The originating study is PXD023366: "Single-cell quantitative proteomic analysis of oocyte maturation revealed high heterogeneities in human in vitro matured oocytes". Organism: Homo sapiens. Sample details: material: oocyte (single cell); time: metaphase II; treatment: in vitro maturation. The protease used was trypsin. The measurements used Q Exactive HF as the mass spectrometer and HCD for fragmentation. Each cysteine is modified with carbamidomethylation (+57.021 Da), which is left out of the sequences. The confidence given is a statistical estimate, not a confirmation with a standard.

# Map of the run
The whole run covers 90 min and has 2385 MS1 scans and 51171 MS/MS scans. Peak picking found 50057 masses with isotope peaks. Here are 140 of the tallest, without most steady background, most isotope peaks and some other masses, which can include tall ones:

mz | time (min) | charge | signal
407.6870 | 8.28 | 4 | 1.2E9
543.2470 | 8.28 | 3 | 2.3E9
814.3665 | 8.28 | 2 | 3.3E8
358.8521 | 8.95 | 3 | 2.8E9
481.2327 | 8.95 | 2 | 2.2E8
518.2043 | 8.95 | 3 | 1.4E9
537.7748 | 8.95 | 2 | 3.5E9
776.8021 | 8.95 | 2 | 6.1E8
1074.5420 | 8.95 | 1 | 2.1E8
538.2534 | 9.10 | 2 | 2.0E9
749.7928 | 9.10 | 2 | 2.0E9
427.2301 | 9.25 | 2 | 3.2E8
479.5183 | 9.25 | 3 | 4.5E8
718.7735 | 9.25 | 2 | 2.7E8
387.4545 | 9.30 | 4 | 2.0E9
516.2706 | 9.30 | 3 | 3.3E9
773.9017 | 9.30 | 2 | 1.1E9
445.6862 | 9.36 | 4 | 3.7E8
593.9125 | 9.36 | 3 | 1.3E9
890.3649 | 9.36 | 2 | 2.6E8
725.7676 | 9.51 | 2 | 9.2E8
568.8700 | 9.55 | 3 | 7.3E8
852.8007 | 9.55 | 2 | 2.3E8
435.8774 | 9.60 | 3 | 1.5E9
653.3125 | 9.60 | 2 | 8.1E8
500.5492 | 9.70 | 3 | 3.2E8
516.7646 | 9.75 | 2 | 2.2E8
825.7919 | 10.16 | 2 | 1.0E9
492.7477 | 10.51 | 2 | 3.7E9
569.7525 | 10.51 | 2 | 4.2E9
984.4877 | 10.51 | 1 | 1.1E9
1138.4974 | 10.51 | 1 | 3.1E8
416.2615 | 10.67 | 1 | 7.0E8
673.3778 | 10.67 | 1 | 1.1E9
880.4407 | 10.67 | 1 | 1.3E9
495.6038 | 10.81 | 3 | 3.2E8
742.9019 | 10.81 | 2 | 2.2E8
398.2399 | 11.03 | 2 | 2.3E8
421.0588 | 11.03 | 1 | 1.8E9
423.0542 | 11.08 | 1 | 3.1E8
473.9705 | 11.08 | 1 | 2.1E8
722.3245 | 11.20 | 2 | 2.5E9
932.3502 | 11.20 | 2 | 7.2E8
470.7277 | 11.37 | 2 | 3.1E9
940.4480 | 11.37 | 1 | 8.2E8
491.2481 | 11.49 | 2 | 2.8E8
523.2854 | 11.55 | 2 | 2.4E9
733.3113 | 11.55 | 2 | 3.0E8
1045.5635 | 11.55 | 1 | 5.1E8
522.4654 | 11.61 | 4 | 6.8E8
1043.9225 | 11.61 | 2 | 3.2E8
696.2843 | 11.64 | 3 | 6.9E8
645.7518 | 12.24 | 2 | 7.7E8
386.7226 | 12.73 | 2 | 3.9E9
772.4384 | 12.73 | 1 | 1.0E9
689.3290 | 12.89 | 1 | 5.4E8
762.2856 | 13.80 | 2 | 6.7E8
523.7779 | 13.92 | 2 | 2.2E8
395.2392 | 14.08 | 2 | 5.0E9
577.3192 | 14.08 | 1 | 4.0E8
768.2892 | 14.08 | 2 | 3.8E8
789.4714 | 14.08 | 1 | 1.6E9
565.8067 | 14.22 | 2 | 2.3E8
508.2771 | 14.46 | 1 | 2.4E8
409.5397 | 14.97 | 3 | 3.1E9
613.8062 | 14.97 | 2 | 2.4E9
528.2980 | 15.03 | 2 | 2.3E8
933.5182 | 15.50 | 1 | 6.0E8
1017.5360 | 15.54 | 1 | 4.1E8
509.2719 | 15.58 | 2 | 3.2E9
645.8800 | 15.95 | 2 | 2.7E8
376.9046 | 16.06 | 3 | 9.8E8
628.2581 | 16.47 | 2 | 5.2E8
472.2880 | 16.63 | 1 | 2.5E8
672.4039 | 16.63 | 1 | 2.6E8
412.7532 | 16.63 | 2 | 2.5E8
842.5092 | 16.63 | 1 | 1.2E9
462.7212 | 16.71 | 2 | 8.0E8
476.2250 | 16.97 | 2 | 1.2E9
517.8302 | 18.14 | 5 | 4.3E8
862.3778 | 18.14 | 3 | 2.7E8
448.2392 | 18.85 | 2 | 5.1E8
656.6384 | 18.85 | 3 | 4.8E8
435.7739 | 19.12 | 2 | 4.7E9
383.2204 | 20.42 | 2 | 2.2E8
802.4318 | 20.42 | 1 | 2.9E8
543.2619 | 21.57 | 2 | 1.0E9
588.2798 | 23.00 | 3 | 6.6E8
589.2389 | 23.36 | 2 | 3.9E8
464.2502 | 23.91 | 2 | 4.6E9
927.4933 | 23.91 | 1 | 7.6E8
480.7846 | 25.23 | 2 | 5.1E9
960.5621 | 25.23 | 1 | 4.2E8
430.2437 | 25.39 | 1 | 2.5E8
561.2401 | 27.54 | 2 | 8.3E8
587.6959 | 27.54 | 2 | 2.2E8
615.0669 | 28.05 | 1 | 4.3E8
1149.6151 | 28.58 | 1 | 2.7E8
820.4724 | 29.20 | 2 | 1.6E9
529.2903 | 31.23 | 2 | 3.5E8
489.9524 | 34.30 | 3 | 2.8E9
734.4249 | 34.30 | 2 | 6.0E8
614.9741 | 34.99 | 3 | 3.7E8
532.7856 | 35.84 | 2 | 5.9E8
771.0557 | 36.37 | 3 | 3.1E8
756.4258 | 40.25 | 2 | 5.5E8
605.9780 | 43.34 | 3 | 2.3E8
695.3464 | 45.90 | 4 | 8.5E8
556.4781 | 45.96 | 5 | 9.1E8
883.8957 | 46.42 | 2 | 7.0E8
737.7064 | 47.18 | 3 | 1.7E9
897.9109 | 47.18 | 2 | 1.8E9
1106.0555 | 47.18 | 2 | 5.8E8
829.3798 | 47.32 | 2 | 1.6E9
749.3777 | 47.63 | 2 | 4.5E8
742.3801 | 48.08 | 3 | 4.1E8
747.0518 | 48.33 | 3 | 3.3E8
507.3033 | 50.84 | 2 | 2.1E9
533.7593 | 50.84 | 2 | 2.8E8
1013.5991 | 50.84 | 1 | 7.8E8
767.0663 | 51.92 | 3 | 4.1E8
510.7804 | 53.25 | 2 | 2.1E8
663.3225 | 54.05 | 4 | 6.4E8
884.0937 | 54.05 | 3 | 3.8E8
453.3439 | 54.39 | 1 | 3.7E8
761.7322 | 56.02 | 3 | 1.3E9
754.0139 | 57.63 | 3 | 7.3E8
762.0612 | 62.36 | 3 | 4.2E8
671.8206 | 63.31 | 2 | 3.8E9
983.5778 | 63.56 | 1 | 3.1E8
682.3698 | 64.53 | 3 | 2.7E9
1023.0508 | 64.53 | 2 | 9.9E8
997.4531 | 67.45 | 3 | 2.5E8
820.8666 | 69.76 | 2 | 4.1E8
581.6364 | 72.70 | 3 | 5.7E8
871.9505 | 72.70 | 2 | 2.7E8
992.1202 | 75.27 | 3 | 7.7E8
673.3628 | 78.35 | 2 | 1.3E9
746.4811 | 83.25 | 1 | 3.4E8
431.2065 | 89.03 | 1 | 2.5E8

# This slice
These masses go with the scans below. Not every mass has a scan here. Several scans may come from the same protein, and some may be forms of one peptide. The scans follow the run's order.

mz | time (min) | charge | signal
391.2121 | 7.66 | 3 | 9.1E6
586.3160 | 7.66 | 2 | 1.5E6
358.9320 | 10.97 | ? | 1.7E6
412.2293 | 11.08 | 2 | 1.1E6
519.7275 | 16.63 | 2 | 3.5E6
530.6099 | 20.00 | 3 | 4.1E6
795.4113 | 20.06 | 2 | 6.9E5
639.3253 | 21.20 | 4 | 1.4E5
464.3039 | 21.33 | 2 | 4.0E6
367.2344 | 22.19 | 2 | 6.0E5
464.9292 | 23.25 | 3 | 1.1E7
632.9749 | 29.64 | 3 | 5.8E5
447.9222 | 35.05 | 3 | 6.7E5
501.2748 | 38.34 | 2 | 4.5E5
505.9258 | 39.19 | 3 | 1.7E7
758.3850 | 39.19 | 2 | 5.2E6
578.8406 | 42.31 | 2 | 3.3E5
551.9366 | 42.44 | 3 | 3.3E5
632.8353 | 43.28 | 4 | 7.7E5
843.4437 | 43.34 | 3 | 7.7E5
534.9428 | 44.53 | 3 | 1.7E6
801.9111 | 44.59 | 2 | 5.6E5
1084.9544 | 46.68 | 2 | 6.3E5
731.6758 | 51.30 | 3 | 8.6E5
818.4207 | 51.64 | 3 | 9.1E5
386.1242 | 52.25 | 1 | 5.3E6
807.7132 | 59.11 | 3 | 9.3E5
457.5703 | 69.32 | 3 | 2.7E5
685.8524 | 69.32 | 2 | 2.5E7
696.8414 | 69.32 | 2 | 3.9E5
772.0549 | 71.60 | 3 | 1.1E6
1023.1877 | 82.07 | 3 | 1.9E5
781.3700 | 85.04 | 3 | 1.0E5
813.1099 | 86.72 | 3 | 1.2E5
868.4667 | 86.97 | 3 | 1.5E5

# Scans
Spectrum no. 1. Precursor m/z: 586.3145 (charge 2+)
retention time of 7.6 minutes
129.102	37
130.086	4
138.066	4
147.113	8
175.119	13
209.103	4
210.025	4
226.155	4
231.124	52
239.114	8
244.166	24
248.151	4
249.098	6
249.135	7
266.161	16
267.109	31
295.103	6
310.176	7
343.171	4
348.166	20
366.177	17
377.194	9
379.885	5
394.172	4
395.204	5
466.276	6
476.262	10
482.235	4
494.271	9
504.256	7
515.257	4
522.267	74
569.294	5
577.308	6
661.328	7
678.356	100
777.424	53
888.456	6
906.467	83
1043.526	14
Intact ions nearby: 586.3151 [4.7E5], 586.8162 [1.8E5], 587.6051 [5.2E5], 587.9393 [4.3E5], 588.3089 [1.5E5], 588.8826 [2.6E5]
Best candidate: KHEVPVYGSR
Probability: 0.99
Protein: Transducin-like enhancer protein 7 (TLE7, A0A1W2PR48)
Ion assignments: y1 175.12, int. HE-CO 239.11, b2-H2O 248.15, int. HE-H2O 249.10, b2-NH3 249.14, b2 266.16, int. HE 267.11, int. HEV-H2O 348.17, int. HEV 366.18, b3-H2O 377.19, b3 395.20, a4 466.28, b4-H2O 476.26, y4 482.24, b4 494.27, y9^2 522.27, precursor-H2O^2 577.31, y6-NH3 661.33, y6 678.36, y7 777.42, y8-H2O 888.46, y8 906.47, y9 1043.53

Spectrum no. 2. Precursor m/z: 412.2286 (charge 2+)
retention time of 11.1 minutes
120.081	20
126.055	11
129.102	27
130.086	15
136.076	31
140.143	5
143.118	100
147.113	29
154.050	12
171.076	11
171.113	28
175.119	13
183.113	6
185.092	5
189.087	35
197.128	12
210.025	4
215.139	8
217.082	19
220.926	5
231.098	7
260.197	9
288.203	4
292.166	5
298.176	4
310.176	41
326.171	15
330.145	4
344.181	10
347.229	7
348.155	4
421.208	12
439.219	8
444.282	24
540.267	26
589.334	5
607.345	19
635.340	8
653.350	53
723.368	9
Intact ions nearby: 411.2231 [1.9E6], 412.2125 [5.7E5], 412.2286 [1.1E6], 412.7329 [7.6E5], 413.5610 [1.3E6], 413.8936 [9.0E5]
Best candidate: AVLTEYK
Probability: 0.90
Protein: Proline and serine-rich protein 1 (PROSER1, Q86XN7)
Ion assignments: y1-H2O 129.10, y1-NH3 130.09, immonium Y 136.08, a2 143.12, y1 147.11, b2 171.11, int. LT-H2O 197.13, int. LT 215.14, int. TE 231.10, y2-H2O 292.17, y2 310.18, int. LTE-H2O 326.17, int. LTE 344.18, y3-H2O 421.21, y3 439.22, y4 540.27, y5-H2O 635.34, y5 653.35

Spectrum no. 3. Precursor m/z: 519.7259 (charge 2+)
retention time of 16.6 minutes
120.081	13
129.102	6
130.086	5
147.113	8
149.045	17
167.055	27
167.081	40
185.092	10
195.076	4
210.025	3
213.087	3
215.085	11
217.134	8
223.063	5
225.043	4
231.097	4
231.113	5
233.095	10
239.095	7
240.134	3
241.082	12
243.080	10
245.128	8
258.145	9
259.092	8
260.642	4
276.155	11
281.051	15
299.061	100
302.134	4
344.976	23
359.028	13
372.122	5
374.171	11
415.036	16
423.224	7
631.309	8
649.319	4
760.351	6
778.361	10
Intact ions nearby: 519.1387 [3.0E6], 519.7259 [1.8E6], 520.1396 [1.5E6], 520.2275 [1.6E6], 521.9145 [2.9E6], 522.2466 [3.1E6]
Best candidate: EMEEPFEK
Probability: 0.99
Protein: Adenylosuccinate lyase (ADSL, P30566)
Ion assignments: immonium F 120.08, y1-H2O 129.10, y1-NH3 130.09, y1 147.11, a2 233.10, b2-H2O 243.08, y2-H2O 258.15, y4^2 260.64, y2 276.16, b3-H2O 372.12, int. EPF 374.17, y3 423.22, y5-H2O 631.31, y5 649.32, y6-H2O 760.35, y6 778.36

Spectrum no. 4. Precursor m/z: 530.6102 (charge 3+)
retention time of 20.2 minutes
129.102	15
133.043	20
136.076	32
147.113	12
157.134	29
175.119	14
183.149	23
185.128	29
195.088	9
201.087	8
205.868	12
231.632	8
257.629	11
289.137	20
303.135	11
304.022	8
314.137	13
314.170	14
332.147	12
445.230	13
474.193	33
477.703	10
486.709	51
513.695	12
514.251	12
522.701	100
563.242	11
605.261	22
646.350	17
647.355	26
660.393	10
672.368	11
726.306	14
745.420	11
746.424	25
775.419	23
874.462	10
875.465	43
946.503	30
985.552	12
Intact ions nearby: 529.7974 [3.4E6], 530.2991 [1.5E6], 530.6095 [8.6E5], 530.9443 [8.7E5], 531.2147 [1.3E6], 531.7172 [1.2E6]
Best candidate: HGHLCPIDTGLIEK
Probability: 0.99
Protein: DNA (cytosine-5)-methyltransferase 1 (DNMT1, P26358)
Ion assignments: y1-H2O 129.10, immonium C(cam) 133.04, y1 147.11, b2 195.09, b5^2 303.14, b3-H2O 314.14, b3 332.15, b4 445.23, b5 605.26, y6 660.39, y7 775.42, y9 985.55

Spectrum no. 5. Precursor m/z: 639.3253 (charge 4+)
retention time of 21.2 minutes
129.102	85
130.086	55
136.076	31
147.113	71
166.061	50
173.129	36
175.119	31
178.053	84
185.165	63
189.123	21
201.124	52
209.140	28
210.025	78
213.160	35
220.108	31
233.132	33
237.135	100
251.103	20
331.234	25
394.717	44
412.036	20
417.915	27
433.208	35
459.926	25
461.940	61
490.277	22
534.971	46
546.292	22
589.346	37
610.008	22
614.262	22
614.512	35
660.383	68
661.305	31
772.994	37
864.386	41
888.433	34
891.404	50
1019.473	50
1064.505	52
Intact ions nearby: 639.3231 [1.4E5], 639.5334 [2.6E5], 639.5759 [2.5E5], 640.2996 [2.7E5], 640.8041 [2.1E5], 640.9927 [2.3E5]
Best candidate: RVYAVAISGSTHHVYTCGSGYIR
Probability: 0.60
Protein: Transducin-like enhancer protein 7 (TLE7, A0A1W2PR48), if the peptide is right
Ion assignments: immonium Y 136.08, y1 175.12, b4 490.28, b5 589.35, b6 660.38, y16^2 891.40

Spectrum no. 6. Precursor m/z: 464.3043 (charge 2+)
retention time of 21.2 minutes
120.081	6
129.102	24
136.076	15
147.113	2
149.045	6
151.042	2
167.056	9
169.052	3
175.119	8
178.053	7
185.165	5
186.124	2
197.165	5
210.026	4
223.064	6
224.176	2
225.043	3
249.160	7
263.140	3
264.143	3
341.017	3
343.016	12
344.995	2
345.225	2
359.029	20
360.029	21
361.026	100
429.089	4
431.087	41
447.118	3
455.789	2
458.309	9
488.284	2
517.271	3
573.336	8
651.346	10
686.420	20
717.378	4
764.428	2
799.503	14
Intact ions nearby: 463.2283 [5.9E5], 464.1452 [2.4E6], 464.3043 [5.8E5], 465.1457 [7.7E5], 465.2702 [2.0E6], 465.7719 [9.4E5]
Best candidate: KLLDIVAR
Probability: 0.98
Protein: Heat shock protein 75 kDa, mitochondrial (TRAP1, Q12931)
Ion assignments: y1 175.12, b2-H2O 224.18, y3 345.23, precursor-NH3^2 455.79, y4 458.31, y5 573.34, y6 686.42, y7 799.50

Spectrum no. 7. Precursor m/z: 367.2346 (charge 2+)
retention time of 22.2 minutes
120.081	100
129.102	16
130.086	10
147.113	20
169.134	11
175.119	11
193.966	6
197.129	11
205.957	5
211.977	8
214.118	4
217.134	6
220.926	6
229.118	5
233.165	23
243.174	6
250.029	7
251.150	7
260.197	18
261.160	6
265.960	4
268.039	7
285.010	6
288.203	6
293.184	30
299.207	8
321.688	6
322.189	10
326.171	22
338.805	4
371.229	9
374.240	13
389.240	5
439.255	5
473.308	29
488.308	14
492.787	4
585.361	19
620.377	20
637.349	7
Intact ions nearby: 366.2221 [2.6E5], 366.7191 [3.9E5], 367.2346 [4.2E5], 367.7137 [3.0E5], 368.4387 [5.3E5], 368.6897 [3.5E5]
Best candidate: IFVGGIK
Probability: 0.40
Alternative assignments: LFVGGIK (confidence 0.40)
The I/L forms fit the peaks equally well.
Protein: Heterogeneous nuclear ribonucleoprotein A1 (HNRNPA1, P09651) (or a close relative), if the peptide is right
Ion assignments under the best match: immonium F 120.08, y1-H2O 129.10, y1-NH3 130.09, y1 147.11, int. VGG 214.12, a2 233.17, y2 260.20, b2 261.16, y3-H2O 299.21, y4 374.24, y5 473.31, y6 620.38

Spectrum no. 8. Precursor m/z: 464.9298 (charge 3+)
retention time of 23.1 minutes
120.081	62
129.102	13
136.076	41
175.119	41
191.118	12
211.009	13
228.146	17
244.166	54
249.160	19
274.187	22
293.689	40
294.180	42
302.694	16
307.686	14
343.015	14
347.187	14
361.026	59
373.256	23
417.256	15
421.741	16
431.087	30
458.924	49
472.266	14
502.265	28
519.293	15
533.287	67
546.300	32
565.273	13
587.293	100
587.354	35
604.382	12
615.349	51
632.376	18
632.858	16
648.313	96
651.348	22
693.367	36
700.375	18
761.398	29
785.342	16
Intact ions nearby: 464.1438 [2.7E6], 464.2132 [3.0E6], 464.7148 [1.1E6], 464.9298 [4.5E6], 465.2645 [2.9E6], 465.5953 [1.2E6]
Best candidate: EHRNRLLADIR
Probability: 0.40
Alternative assignments: YLLTEAREKNR (confidence 0.10)
More than one sequence is compatible with the scan.
Protein: Interferon-induced protein 44-like (IFI44L, Q53G44), if the peptide is right
Ion assignments under the best match: y1 175.12, y5^2 294.18, b5^2 347.19, precursor-H2O^3 458.92, y5 587.35, y10^2 632.38, b5 693.37
Another precursor seems to contribute: RAPFDLFENRK/3 at m/z 464.92, with b2 228.15, y3 417.26, b4 472.27, y4 546.30, b5 587.29

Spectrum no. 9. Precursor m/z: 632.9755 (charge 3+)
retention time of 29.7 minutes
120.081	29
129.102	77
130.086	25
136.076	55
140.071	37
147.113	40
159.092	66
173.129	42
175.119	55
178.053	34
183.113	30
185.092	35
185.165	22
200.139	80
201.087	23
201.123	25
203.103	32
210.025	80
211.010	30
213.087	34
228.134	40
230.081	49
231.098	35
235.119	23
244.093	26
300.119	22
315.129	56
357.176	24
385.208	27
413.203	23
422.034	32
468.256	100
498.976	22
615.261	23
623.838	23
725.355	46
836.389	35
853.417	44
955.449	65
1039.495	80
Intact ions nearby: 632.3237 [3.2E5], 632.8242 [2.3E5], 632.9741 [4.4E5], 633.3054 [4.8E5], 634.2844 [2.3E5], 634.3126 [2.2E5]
Best candidate: ETSLAENIWQEQPHSK
Probability: 0.90
Protein: Mitotic checkpoint serine/threonine-protein kinase BUB1 beta (BUB1B, O60566)
Ion assignments: y1-H2O 129.10, y1-NH3 130.09, y1 147.11, immonium W 159.09, a2 203.10, b2-H2O 213.09, b2 231.10, b3-H2O 300.12, int. AEN 315.13, int. ENI 357.18, b4-H2O 413.20, y4 468.26, y6 725.36, y7-NH3 836.39, y7 853.42, y8 1039.50

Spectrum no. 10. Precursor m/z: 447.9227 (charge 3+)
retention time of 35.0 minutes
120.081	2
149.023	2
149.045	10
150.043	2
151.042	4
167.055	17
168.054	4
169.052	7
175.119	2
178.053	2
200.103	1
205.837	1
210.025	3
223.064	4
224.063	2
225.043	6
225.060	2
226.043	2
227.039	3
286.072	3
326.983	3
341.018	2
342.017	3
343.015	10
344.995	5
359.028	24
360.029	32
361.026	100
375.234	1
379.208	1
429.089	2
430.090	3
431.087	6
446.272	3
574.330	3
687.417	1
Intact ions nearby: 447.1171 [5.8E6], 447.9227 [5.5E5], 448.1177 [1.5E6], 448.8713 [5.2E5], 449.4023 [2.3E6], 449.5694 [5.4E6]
Best candidate: AQAEALALQASLR
Probability: 0.90
Protein: Transforming acidic coiled-coil-containing protein 3 (TACC3, Q9Y6A5)
Ion assignments: y1 175.12, b2 200.10, y3 375.23, y4 446.27, y5 574.33, y6 687.42

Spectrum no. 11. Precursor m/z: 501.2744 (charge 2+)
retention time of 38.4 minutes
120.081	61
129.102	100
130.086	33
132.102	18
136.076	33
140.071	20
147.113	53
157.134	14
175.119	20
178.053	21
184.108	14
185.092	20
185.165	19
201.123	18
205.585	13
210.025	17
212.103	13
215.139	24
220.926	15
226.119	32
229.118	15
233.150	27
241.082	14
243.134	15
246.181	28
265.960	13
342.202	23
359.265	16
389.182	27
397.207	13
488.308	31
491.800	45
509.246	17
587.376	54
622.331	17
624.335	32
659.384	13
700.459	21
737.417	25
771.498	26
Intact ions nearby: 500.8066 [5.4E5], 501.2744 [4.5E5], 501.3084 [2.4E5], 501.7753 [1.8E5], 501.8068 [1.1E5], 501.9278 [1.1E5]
Best candidate: LSHNGIFTL
Probability: 0.85
Protein: Presequence protease, mitochondrial (PITRM1, Q5JRX3)
Ion assignments: immonium F 120.08, y1 132.10, b2 201.12, y2-H2O 215.14, y2 233.15, b5 509.25, b6 622.33

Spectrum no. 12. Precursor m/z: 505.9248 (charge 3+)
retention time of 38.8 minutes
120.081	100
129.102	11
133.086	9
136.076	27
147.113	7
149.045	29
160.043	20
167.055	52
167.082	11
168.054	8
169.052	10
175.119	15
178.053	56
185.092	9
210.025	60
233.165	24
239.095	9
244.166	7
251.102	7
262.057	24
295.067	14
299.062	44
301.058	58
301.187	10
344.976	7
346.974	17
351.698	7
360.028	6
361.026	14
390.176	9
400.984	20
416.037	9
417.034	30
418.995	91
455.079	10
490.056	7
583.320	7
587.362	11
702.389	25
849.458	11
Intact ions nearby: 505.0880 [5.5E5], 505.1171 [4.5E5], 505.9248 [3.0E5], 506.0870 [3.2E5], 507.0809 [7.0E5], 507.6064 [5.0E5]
Best candidate: FLQDYFDGNLKR
Probability: 0.90
Protein: Protein disulfide-isomerase A3 (PDIA3, P30101)
Ion assignments: immonium F 120.08, immonium Y 136.08, y1 175.12, a2 233.17, y6^2 351.70, y5 587.36, y6 702.39, y7 849.46

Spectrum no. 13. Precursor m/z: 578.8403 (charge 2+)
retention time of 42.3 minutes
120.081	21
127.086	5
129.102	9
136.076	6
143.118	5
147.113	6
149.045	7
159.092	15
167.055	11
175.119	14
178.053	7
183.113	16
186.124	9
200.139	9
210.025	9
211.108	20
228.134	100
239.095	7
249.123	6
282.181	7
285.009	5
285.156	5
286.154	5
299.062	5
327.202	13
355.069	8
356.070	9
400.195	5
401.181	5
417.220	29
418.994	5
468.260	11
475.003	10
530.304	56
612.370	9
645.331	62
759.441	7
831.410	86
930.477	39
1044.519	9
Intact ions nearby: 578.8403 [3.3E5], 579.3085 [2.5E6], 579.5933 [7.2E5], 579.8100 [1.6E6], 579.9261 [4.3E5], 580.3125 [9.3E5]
Best candidate: INGIFPGTPLK
Probability: 0.99
Protein: Proline and serine-rich protein 1 (PROSER1, Q86XN7)
Ion assignments: immonium F 120.08, y1-H2O 129.10, y1 147.11, a2 200.14, b2-NH3 211.11, b2 228.13, b3 285.16, y6 612.37, y7 759.44
Another precursor seems to contribute: LNVWDIGGQR/2 at m/z 579.31, with y1 175.12, b3 327.20, y4 417.22, y5 530.30, y6 645.33, y7 831.41, y8 930.48, y9 1044.52

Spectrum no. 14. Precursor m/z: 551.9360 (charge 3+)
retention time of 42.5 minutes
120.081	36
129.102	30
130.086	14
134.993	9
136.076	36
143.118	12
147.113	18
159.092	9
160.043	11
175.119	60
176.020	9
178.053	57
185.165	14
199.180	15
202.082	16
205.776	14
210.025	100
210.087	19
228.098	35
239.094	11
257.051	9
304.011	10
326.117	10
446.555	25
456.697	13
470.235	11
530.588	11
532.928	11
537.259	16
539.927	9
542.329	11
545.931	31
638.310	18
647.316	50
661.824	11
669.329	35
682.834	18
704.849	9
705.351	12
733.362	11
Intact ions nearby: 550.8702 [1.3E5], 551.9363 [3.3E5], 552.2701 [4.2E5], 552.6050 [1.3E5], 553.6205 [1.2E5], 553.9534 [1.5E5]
Best candidate: GSTAPVGGGAFPTIVER with a calcium ion in place of two protons (+37.947 Da); the site is not settled
Probability: 0.40
Protein: Protein disulfide-isomerase A6 (PDIA6, Q15084), if the peptide is right
Ion assignments: immonium F 120.08, y1 175.12, b3-H2O 228.10, y14^3 470.24, y16^3 532.93, precursor-H2O^3 545.93, y13^2 669.33, y14^2 704.85, y14^2+i 705.35

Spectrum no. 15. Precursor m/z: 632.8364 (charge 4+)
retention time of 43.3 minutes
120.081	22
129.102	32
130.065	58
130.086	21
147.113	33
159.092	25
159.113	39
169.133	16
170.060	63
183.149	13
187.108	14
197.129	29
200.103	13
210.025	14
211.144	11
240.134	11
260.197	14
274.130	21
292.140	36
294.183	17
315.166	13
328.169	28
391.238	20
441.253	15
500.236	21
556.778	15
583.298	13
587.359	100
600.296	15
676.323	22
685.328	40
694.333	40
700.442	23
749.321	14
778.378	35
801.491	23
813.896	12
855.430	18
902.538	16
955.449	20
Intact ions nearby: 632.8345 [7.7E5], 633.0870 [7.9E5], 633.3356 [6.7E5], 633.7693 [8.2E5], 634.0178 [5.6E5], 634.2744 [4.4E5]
Best candidate: GPHPGTSDLHISSTPAATTLPVMIK
Probability: 0.99
Protein: Proline and serine-rich protein 1 (PROSER1, Q86XN7)
Ion assignments: y1-H2O 129.10, y1-NH3 130.09, y1 147.11, int. PV-CO 169.13, int. LP-CO 183.15, int. PV 197.13, int. LP 211.14, int. PAA 240.13, y2 260.20, b3 292.14, y5^2 294.18, int. PVM 328.17, y3 391.24, int. LPVM 441.25, b10^2 500.24, b11^2 556.78, y5 587.36, b12^2 600.30, b14-H2O^2 685.33, b14^2 694.33, y6 700.44, b8 749.32, b16^2 778.38, y7 801.49, b17^2 813.90, y8 902.54

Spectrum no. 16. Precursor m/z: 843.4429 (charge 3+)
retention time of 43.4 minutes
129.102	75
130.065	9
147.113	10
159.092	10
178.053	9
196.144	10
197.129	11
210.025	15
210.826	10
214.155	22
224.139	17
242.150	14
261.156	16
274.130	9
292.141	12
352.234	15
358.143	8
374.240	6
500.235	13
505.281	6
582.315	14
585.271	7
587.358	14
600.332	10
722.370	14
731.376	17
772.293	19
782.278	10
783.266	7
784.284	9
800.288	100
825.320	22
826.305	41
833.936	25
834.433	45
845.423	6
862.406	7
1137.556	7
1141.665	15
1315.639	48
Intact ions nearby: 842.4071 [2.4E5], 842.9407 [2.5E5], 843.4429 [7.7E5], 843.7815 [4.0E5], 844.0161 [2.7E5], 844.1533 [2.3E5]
The same neutral mass as scan 15, at another charge and at about the same time. Recurring here: scan 15's b3, b10^2, y1 and y5.
Best candidate: GPHPGTSDLHISSTPAATTLPVMIK
Probability: 0.90
Protein: Proline and serine-rich protein 1 (PROSER1, Q86XN7)
Ion assignments: y1-H2O 129.10, y1 147.11, b3 292.14, b10^2 500.24, y5 587.36, b9 862.41, y11 1141.67

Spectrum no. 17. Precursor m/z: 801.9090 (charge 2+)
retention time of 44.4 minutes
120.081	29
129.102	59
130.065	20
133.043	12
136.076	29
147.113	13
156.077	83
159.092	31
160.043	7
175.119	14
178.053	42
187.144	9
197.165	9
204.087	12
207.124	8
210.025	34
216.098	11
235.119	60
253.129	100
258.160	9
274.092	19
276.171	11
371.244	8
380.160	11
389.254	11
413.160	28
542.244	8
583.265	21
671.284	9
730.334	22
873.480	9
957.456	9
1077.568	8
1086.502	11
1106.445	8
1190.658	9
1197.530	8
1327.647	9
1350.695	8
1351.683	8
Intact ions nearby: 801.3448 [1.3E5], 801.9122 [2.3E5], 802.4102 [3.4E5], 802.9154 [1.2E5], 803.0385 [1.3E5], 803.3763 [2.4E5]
Best candidate: KFIQENIFGICPH
Probability: 0.99
Protein: Protein disulfide-isomerase A3 (PDIA3, P30101)
Ion assignments: immonium F 120.08, immonium C(cam) 133.04, y1 156.08, y2-H2O 235.12, y2 253.13, b2-H2O 258.16, b2 276.17, b3-H2O 371.24, b3 389.25, y3 413.16, y5 583.27, y6 730.33, b7 873.48, y8 957.46, b9 1077.57, y9 1086.50, b10 1190.66, y10-NH3 1197.53, y11 1327.65, b11 1350.70

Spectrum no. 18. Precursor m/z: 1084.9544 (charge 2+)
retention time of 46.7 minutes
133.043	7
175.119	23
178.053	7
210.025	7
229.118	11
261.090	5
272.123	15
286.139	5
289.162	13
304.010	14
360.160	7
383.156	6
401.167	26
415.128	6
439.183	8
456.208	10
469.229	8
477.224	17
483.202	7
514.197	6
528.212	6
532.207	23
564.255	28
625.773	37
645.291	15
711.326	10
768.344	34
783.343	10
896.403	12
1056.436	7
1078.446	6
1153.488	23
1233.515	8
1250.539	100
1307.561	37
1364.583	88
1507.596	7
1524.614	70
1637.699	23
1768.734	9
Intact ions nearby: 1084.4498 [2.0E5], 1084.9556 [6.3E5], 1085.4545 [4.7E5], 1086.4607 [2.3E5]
Best candidate: GDVEMLCGGPPCQGFSGMNR
Probability: 0.99
Protein: DNA (cytosine-5)-methyltransferase 1 (DNMT1, P26358)
Ion assignments: immonium C(cam) 133.04, y1 175.12, int. VE 229.12, int. EM 261.09, b3 272.12, y2 289.16, int. VEM 360.16, b4-H2O 383.16, b4 401.17, y4 477.22, int. PPCQ 483.20, b5-H2O 514.20, b5 532.21, y5 564.26, y11^2 625.77, b6 645.29, y6 711.33, y7 768.34, y8 896.40, y9 1056.44, y10 1153.49, y11-NH3 1233.52, y11 1250.54, y12 1307.56, y13 1364.58, y14-NH3 1507.60, y14 1524.61, y15 1637.70, y16 1768.73

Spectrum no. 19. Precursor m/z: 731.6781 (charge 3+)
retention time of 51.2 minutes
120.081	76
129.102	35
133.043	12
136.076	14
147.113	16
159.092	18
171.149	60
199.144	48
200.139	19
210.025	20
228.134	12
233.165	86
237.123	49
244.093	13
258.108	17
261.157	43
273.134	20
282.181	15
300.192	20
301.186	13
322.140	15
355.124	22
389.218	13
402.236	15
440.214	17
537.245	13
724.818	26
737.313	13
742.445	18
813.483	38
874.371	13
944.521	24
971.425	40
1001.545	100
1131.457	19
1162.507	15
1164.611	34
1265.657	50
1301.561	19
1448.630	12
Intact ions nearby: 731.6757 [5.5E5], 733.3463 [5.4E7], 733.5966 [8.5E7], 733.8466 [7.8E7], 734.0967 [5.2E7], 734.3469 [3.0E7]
Best candidate: FIQENIFGICPHMTEDNK
Probability: 0.99
Protein: Protein disulfide-isomerase A3 (PDIA3, P30101)
Ion assignments: immonium F 120.08, y1-H2O 129.10, immonium C(cam) 133.04, y1 147.11, a2 233.17, b2 261.16, b3 389.22, y12^2 724.82, y6 737.31, y7 874.37, y8 971.43, y9 1131.46, y11 1301.56, y12 1448.63
Another precursor seems to contribute: VVTYGMANLLTGPK/2 at m/z 732.40, with b2 199.14, b3 300.19, y3 301.19, y4 402.24, y7 742.45, y8 813.48, y9 944.52, y10 1001.55, y11 1164.61, y12 1265.66

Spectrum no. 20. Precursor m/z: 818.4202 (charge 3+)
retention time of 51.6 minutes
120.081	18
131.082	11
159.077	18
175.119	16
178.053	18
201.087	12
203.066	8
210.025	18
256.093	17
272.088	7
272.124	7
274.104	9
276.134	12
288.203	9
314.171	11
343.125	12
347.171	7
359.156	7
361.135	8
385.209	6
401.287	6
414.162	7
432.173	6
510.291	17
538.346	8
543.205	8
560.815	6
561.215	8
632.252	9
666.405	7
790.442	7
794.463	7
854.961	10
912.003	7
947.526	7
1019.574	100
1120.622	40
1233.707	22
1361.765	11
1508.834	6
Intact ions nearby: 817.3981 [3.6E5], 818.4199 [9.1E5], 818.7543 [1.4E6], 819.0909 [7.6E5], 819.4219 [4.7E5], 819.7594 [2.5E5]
Best candidate: ASDSAEAIEAFQLTPQQQHLIR
Probability: 0.99
Protein: E3 ubiquitin-protein ligase UHRF2 (UHRF2, Q96PU4)
Ion assignments: immonium F 120.08, a2 131.08, b2 159.08, y1 175.12, int. AE 201.09, int. SD 203.07, b3-H2O 256.09, int. AEA 272.12, b3 274.10, int. FQ 276.13, y2 288.20, int. EAI 314.17, b4-H2O 343.13, int. AFQ 347.17, int. SAEA 359.16, b4 361.14, int. AEAI 385.21, y3 401.29, b5-H2O 414.16, b5 432.17, y8^2 510.29, y4 538.35, b6-H2O 543.21, y9^2 560.82, b6 561.22, b7 632.25, y5 666.41, y13^2 790.44, y6 794.46, y14^2 854.96, y8 1019.57, y9 1120.62, y10 1233.71, y11 1361.77, y12 1508.83

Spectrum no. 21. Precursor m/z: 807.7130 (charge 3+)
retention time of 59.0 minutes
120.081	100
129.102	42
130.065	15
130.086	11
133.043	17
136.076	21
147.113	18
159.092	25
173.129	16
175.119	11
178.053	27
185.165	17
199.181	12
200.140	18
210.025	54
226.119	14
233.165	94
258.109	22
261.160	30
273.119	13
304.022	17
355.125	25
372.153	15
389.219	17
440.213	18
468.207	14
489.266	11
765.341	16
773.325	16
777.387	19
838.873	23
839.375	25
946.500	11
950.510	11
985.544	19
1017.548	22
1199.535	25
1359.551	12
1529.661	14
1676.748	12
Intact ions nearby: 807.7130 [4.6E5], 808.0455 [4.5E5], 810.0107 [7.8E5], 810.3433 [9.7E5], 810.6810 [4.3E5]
Compared with scan 19, the neutral mass is about 228.10 Da heavier. Recurring here: scan 19's b2 and b3. Moved by the same mass, divided by the ion's charge: scan 19's y8 to 1199.54 (y10 here), y11 to 1529.66 (y13 here), y12 to 1676.75 (y14 here), y12^2 to 838.87 (y14^2 here).
Best candidate: FIQENIFGICPHMTEDNKDL
Probability: 0.90
Protein: Protein disulfide-isomerase A3 (PDIA3, P30101)
Ion assignments: immonium F 120.08, immonium C(cam) 133.04, a2 233.17, b2 261.16, int. QEN 372.15, b3 389.22, y4 489.27, y13^2 765.34, y14^2 838.87, y14^2+i 839.38, y10 1199.54, y13 1529.66, y14 1676.75

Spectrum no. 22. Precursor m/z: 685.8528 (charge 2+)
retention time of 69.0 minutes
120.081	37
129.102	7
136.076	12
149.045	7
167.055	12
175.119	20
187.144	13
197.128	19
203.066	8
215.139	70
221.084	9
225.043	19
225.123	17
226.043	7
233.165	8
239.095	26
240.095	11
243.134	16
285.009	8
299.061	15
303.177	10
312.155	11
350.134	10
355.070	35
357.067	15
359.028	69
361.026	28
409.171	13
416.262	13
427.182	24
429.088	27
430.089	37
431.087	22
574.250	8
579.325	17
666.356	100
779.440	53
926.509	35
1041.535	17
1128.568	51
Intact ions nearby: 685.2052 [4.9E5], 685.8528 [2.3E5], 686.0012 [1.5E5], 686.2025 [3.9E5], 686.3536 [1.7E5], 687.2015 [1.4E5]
Best candidate: ELSDFISYLQR
Probability: 0.99
Protein: Protein disulfide-isomerase A3 (PDIA3, P30101)
Ion assignments: immonium F 120.08, immonium Y 136.08, y1 175.12, int. SD 203.07, a2 215.14, b2-H2O 225.12, b2 243.13, y2 303.18, b3-H2O 312.16, int. SDF 350.13, y3 416.26, b4-H2O 427.18, b5-H2O 574.25, y4 579.33, y5 666.36, y6 779.44, y7 926.51, y8 1041.54, y9 1128.57

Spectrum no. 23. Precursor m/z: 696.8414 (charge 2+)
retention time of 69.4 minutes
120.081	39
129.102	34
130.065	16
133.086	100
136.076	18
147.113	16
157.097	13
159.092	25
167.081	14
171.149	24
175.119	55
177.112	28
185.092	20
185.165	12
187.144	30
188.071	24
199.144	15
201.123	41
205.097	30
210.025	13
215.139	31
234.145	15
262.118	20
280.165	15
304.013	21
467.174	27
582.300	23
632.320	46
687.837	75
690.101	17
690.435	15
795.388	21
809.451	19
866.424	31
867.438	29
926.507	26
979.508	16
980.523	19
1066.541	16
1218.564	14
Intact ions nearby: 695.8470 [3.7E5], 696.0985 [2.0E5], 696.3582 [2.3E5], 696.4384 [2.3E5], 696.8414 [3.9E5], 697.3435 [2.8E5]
Best candidate: none found

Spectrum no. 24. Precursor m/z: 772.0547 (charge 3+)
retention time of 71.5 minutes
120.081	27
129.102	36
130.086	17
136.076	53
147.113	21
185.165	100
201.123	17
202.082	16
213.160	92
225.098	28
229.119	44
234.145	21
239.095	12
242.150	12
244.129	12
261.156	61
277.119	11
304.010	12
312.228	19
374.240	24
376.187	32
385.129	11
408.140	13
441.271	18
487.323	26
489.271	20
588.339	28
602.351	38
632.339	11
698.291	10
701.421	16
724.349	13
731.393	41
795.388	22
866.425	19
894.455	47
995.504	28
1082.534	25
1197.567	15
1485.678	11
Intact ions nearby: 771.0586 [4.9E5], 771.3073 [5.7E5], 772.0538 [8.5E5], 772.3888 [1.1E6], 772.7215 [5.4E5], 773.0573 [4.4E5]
Best candidate: IVVEFLQSNSDSTYEDLINK
Probability: 0.99
Protein: DNA (cytosine-5)-methyltransferase 1 (DNMT1, P26358)
Ion assignments: immonium F 120.08, y1-H2O 129.10, y1-NH3 130.09, immonium Y 136.08, y1 147.11, a2 185.17, int. VE-CO 201.12, int. SN 202.08, b2 213.16, int. VE 229.12, int. LQ 242.15, y2-NH3 244.13, y2 261.16, int. EF 277.12, b3 312.23, y3 374.24, int. VEF 376.19, int. YED 408.14, b4 441.27, y4 487.32, int. VEFL 489.27, b5 588.34, y5 602.35, b6 701.42, y6 731.39, y7 894.46, y8 995.50, y9 1082.53, y10 1197.57, y13 1485.68

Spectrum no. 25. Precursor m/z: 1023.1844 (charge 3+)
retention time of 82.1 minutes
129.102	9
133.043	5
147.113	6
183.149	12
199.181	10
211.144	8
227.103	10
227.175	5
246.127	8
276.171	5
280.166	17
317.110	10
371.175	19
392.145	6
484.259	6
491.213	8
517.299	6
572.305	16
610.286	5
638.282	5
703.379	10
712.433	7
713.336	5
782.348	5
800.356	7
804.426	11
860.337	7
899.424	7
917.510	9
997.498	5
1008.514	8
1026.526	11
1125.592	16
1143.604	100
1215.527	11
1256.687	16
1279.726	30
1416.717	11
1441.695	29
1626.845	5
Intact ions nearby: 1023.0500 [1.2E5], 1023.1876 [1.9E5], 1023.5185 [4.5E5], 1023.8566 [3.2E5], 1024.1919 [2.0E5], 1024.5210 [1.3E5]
Best candidate: LLPDHTYSVVSGGDPLCIPELTWEQLK
Probability: 0.90
Protein: Presequence protease, mitochondrial (PITRM1, Q5JRX3)
Ion assignments: y1-H2O 129.10, immonium C(cam) 133.04, y1 147.11, int. LP-CO 183.15, a2 199.18, int. LP 211.14, int. PE 227.10, b2 227.18, int. SGGD 317.11, int. PLC 371.18, int. PLCI 484.26, y4 517.30, y9^2 572.31, y5 703.38, y6 804.43, y7 917.51, b9-H2O 1008.51, b9 1026.53, b10 1125.59, y9 1143.60, y10 1256.69, y11 1416.72, b14 1441.70, y13 1626.85

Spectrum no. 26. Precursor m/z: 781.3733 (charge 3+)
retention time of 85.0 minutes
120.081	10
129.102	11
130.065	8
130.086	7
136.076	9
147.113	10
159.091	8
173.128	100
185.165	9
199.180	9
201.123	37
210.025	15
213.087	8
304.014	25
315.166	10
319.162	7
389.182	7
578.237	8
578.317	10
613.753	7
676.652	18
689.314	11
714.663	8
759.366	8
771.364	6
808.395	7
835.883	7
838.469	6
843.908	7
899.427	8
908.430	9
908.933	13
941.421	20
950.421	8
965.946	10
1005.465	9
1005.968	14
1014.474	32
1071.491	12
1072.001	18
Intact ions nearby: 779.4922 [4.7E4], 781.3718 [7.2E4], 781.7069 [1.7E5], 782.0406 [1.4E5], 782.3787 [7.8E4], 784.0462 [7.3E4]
Best candidate: not identified

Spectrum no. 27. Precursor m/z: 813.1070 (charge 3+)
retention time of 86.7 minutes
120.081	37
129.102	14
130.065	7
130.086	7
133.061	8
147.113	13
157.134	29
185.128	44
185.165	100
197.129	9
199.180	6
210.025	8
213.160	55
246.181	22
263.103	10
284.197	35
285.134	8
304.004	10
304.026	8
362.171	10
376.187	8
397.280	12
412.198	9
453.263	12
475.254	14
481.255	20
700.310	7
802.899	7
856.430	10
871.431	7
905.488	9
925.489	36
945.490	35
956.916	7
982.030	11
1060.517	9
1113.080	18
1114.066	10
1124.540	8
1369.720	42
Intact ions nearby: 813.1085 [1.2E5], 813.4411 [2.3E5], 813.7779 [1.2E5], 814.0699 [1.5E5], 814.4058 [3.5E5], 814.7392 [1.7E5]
Best candidate: LVFDIPVFHPLVDPTSGELDVK
Probability: 0.90
Protein: AKT-interacting protein (AKTIP, Q9H8T0)
Ion assignments: immonium F 120.08, y1-H2O 129.10, y1-NH3 130.09, y1 147.11, a2 185.17, int. PV 197.13, b2 213.16, y2 246.18, int. FD 263.10, int. FH 285.13, int. VFD 362.17, int. FDI 376.19, b4 475.25, int. PVFH 481.26, y17^2 925.49, y9 945.49, y18^2 982.03, y10 1060.52, y20^2 1113.08, y13 1369.72

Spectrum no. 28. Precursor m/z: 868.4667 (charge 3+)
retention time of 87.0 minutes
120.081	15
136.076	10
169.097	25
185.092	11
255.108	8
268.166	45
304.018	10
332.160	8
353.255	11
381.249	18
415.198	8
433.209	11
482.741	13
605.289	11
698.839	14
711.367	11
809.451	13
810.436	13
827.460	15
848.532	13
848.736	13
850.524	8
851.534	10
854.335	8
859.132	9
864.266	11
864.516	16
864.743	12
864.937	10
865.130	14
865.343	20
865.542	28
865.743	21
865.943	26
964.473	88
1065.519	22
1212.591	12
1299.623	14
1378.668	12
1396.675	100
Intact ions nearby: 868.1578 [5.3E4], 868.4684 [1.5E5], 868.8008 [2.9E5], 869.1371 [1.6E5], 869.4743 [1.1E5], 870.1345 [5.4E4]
Best candidate: GNTASLIAVPAVLPSFTPYVEETAR
Probability: 0.90
Protein: Mitotic checkpoint serine/threonine-protein kinase BUB1 beta (BUB1B, O60566)
Ion assignments: immonium F 120.08, immonium Y 136.08, int. PA 169.10, int. PS 185.09, b3-H2O 255.11, int. AVP 268.17, int. PSF 332.16, int. IAVP 381.25, int. PSFT 433.21, y8^2 482.74, y5 605.29, y12^2 698.84, b8-NH3 711.37, b9-H2O 809.45, b9-NH3 810.44, b9 827.46, y8 964.47, y9 1065.52, y10 1212.59, y11 1299.62, y12-H2O 1378.67, y12 1396.68

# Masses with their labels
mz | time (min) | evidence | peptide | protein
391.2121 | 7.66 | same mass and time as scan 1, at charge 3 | KHEVPVYGSR | TLE7
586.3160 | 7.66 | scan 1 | KHEVPVYGSR | TLE7
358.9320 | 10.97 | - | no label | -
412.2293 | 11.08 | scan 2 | AVLTEYK | PROSER1
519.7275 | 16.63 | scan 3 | EMEEPFEK | ADSL
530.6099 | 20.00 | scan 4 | HGHLCPIDTGLIEK | DNMT1
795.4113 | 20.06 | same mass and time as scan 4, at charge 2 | HGHLCPIDTGLIEK | DNMT1
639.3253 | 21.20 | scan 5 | RVYAVAISGSTHHVYTCGSGYIR (uncertain) | TLE7, if the peptide is right
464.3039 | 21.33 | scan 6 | KLLDIVAR | TRAP1
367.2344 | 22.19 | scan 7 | IFVGGIK (only a guess) | HNRNPA1 (or a close relative), if the peptide is right
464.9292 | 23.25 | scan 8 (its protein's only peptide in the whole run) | EHRNRLLADIR (only a guess) | IFI44L, if the peptide is right (rests on one peptide)
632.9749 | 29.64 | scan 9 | ETSLAENIWQEQPHSK | BUB1B
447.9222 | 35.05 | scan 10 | AQAEALALQASLR | TACC3
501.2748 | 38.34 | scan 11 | LSHNGIFTL | PITRM1
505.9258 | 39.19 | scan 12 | FLQDYFDGNLKR | PDIA3
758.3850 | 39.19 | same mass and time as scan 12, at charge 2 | FLQDYFDGNLKR | PDIA3
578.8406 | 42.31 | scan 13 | INGIFPGTPLK | PROSER1
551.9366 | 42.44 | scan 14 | GSTAPVGGGAFPTIVER with a calcium ion in place of two protons (+37.947 Da); the site is not settled (only a guess) | PDIA6, if the peptide is right
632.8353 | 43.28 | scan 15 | GPHPGTSDLHISSTPAATTLPVMIK | PROSER1
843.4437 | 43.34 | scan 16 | GPHPGTSDLHISSTPAATTLPVMIK | PROSER1
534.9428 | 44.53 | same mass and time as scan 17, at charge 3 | KFIQENIFGICPH | PDIA3
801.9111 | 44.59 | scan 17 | KFIQENIFGICPH | PDIA3
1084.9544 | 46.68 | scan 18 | GDVEMLCGGPPCQGFSGMNR | DNMT1
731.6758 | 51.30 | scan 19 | FIQENIFGICPHMTEDNK | PDIA3
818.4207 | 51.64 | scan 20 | ASDSAEAIEAFQLTPQQQHLIR | UHRF2
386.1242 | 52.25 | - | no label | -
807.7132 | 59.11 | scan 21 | FIQENIFGICPHMTEDNKDL | PDIA3
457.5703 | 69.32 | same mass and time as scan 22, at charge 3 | ELSDFISYLQR | PDIA3
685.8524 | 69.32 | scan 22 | ELSDFISYLQR | PDIA3
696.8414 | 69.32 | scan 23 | no label | -
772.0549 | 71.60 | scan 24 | IVVEFLQSNSDSTYEDLINK | DNMT1
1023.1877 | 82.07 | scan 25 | LLPDHTYSVVSGGDPLCIPELTWEQLK | PITRM1
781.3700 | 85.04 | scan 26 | no label | -
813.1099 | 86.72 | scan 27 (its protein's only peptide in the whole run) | LVFDIPVFHPLVDPTSGELDVK | AKTIP (rests on one peptide)
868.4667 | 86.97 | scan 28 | GNTASLIAVPAVLPSFTPYVEETAR | BUB1B

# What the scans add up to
- Scans 2, 13, 15 and 16: 3 peptides of Proline and serine-rich protein 1 (PROSER1, Q86XN7). These scans cover residues 16-22, 155-165 and 584-608 of its 944 residues.
- Scans 4, 18 and 24: 3 peptides of DNA (cytosine-5)-methyltransferase 1 (DNMT1, P26358). These scans cover residues 416-429, 511-530 and 1215-1234 of its 1616 residues.
- Scans 9 and 28: 2 peptides of Mitotic checkpoint serine/threonine-protein kinase BUB1 beta (BUB1B, O60566). These scans cover residues 325-349 and 507-522 of its 1050 residues.
- Scans 11 and 25: 2 peptides of Presequence protease, mitochondrial (PITRM1, Q5JRX3). These scans cover residues 225-251 and 912-920 of its 1037 residues.
- Scans 12, 17, 19, 21 and 22: 5 peptides of Protein disulfide-isomerase A3 (PDIA3, P30101). These scans cover residues 234-254, 352-363 and 472-482 of its 505 residues.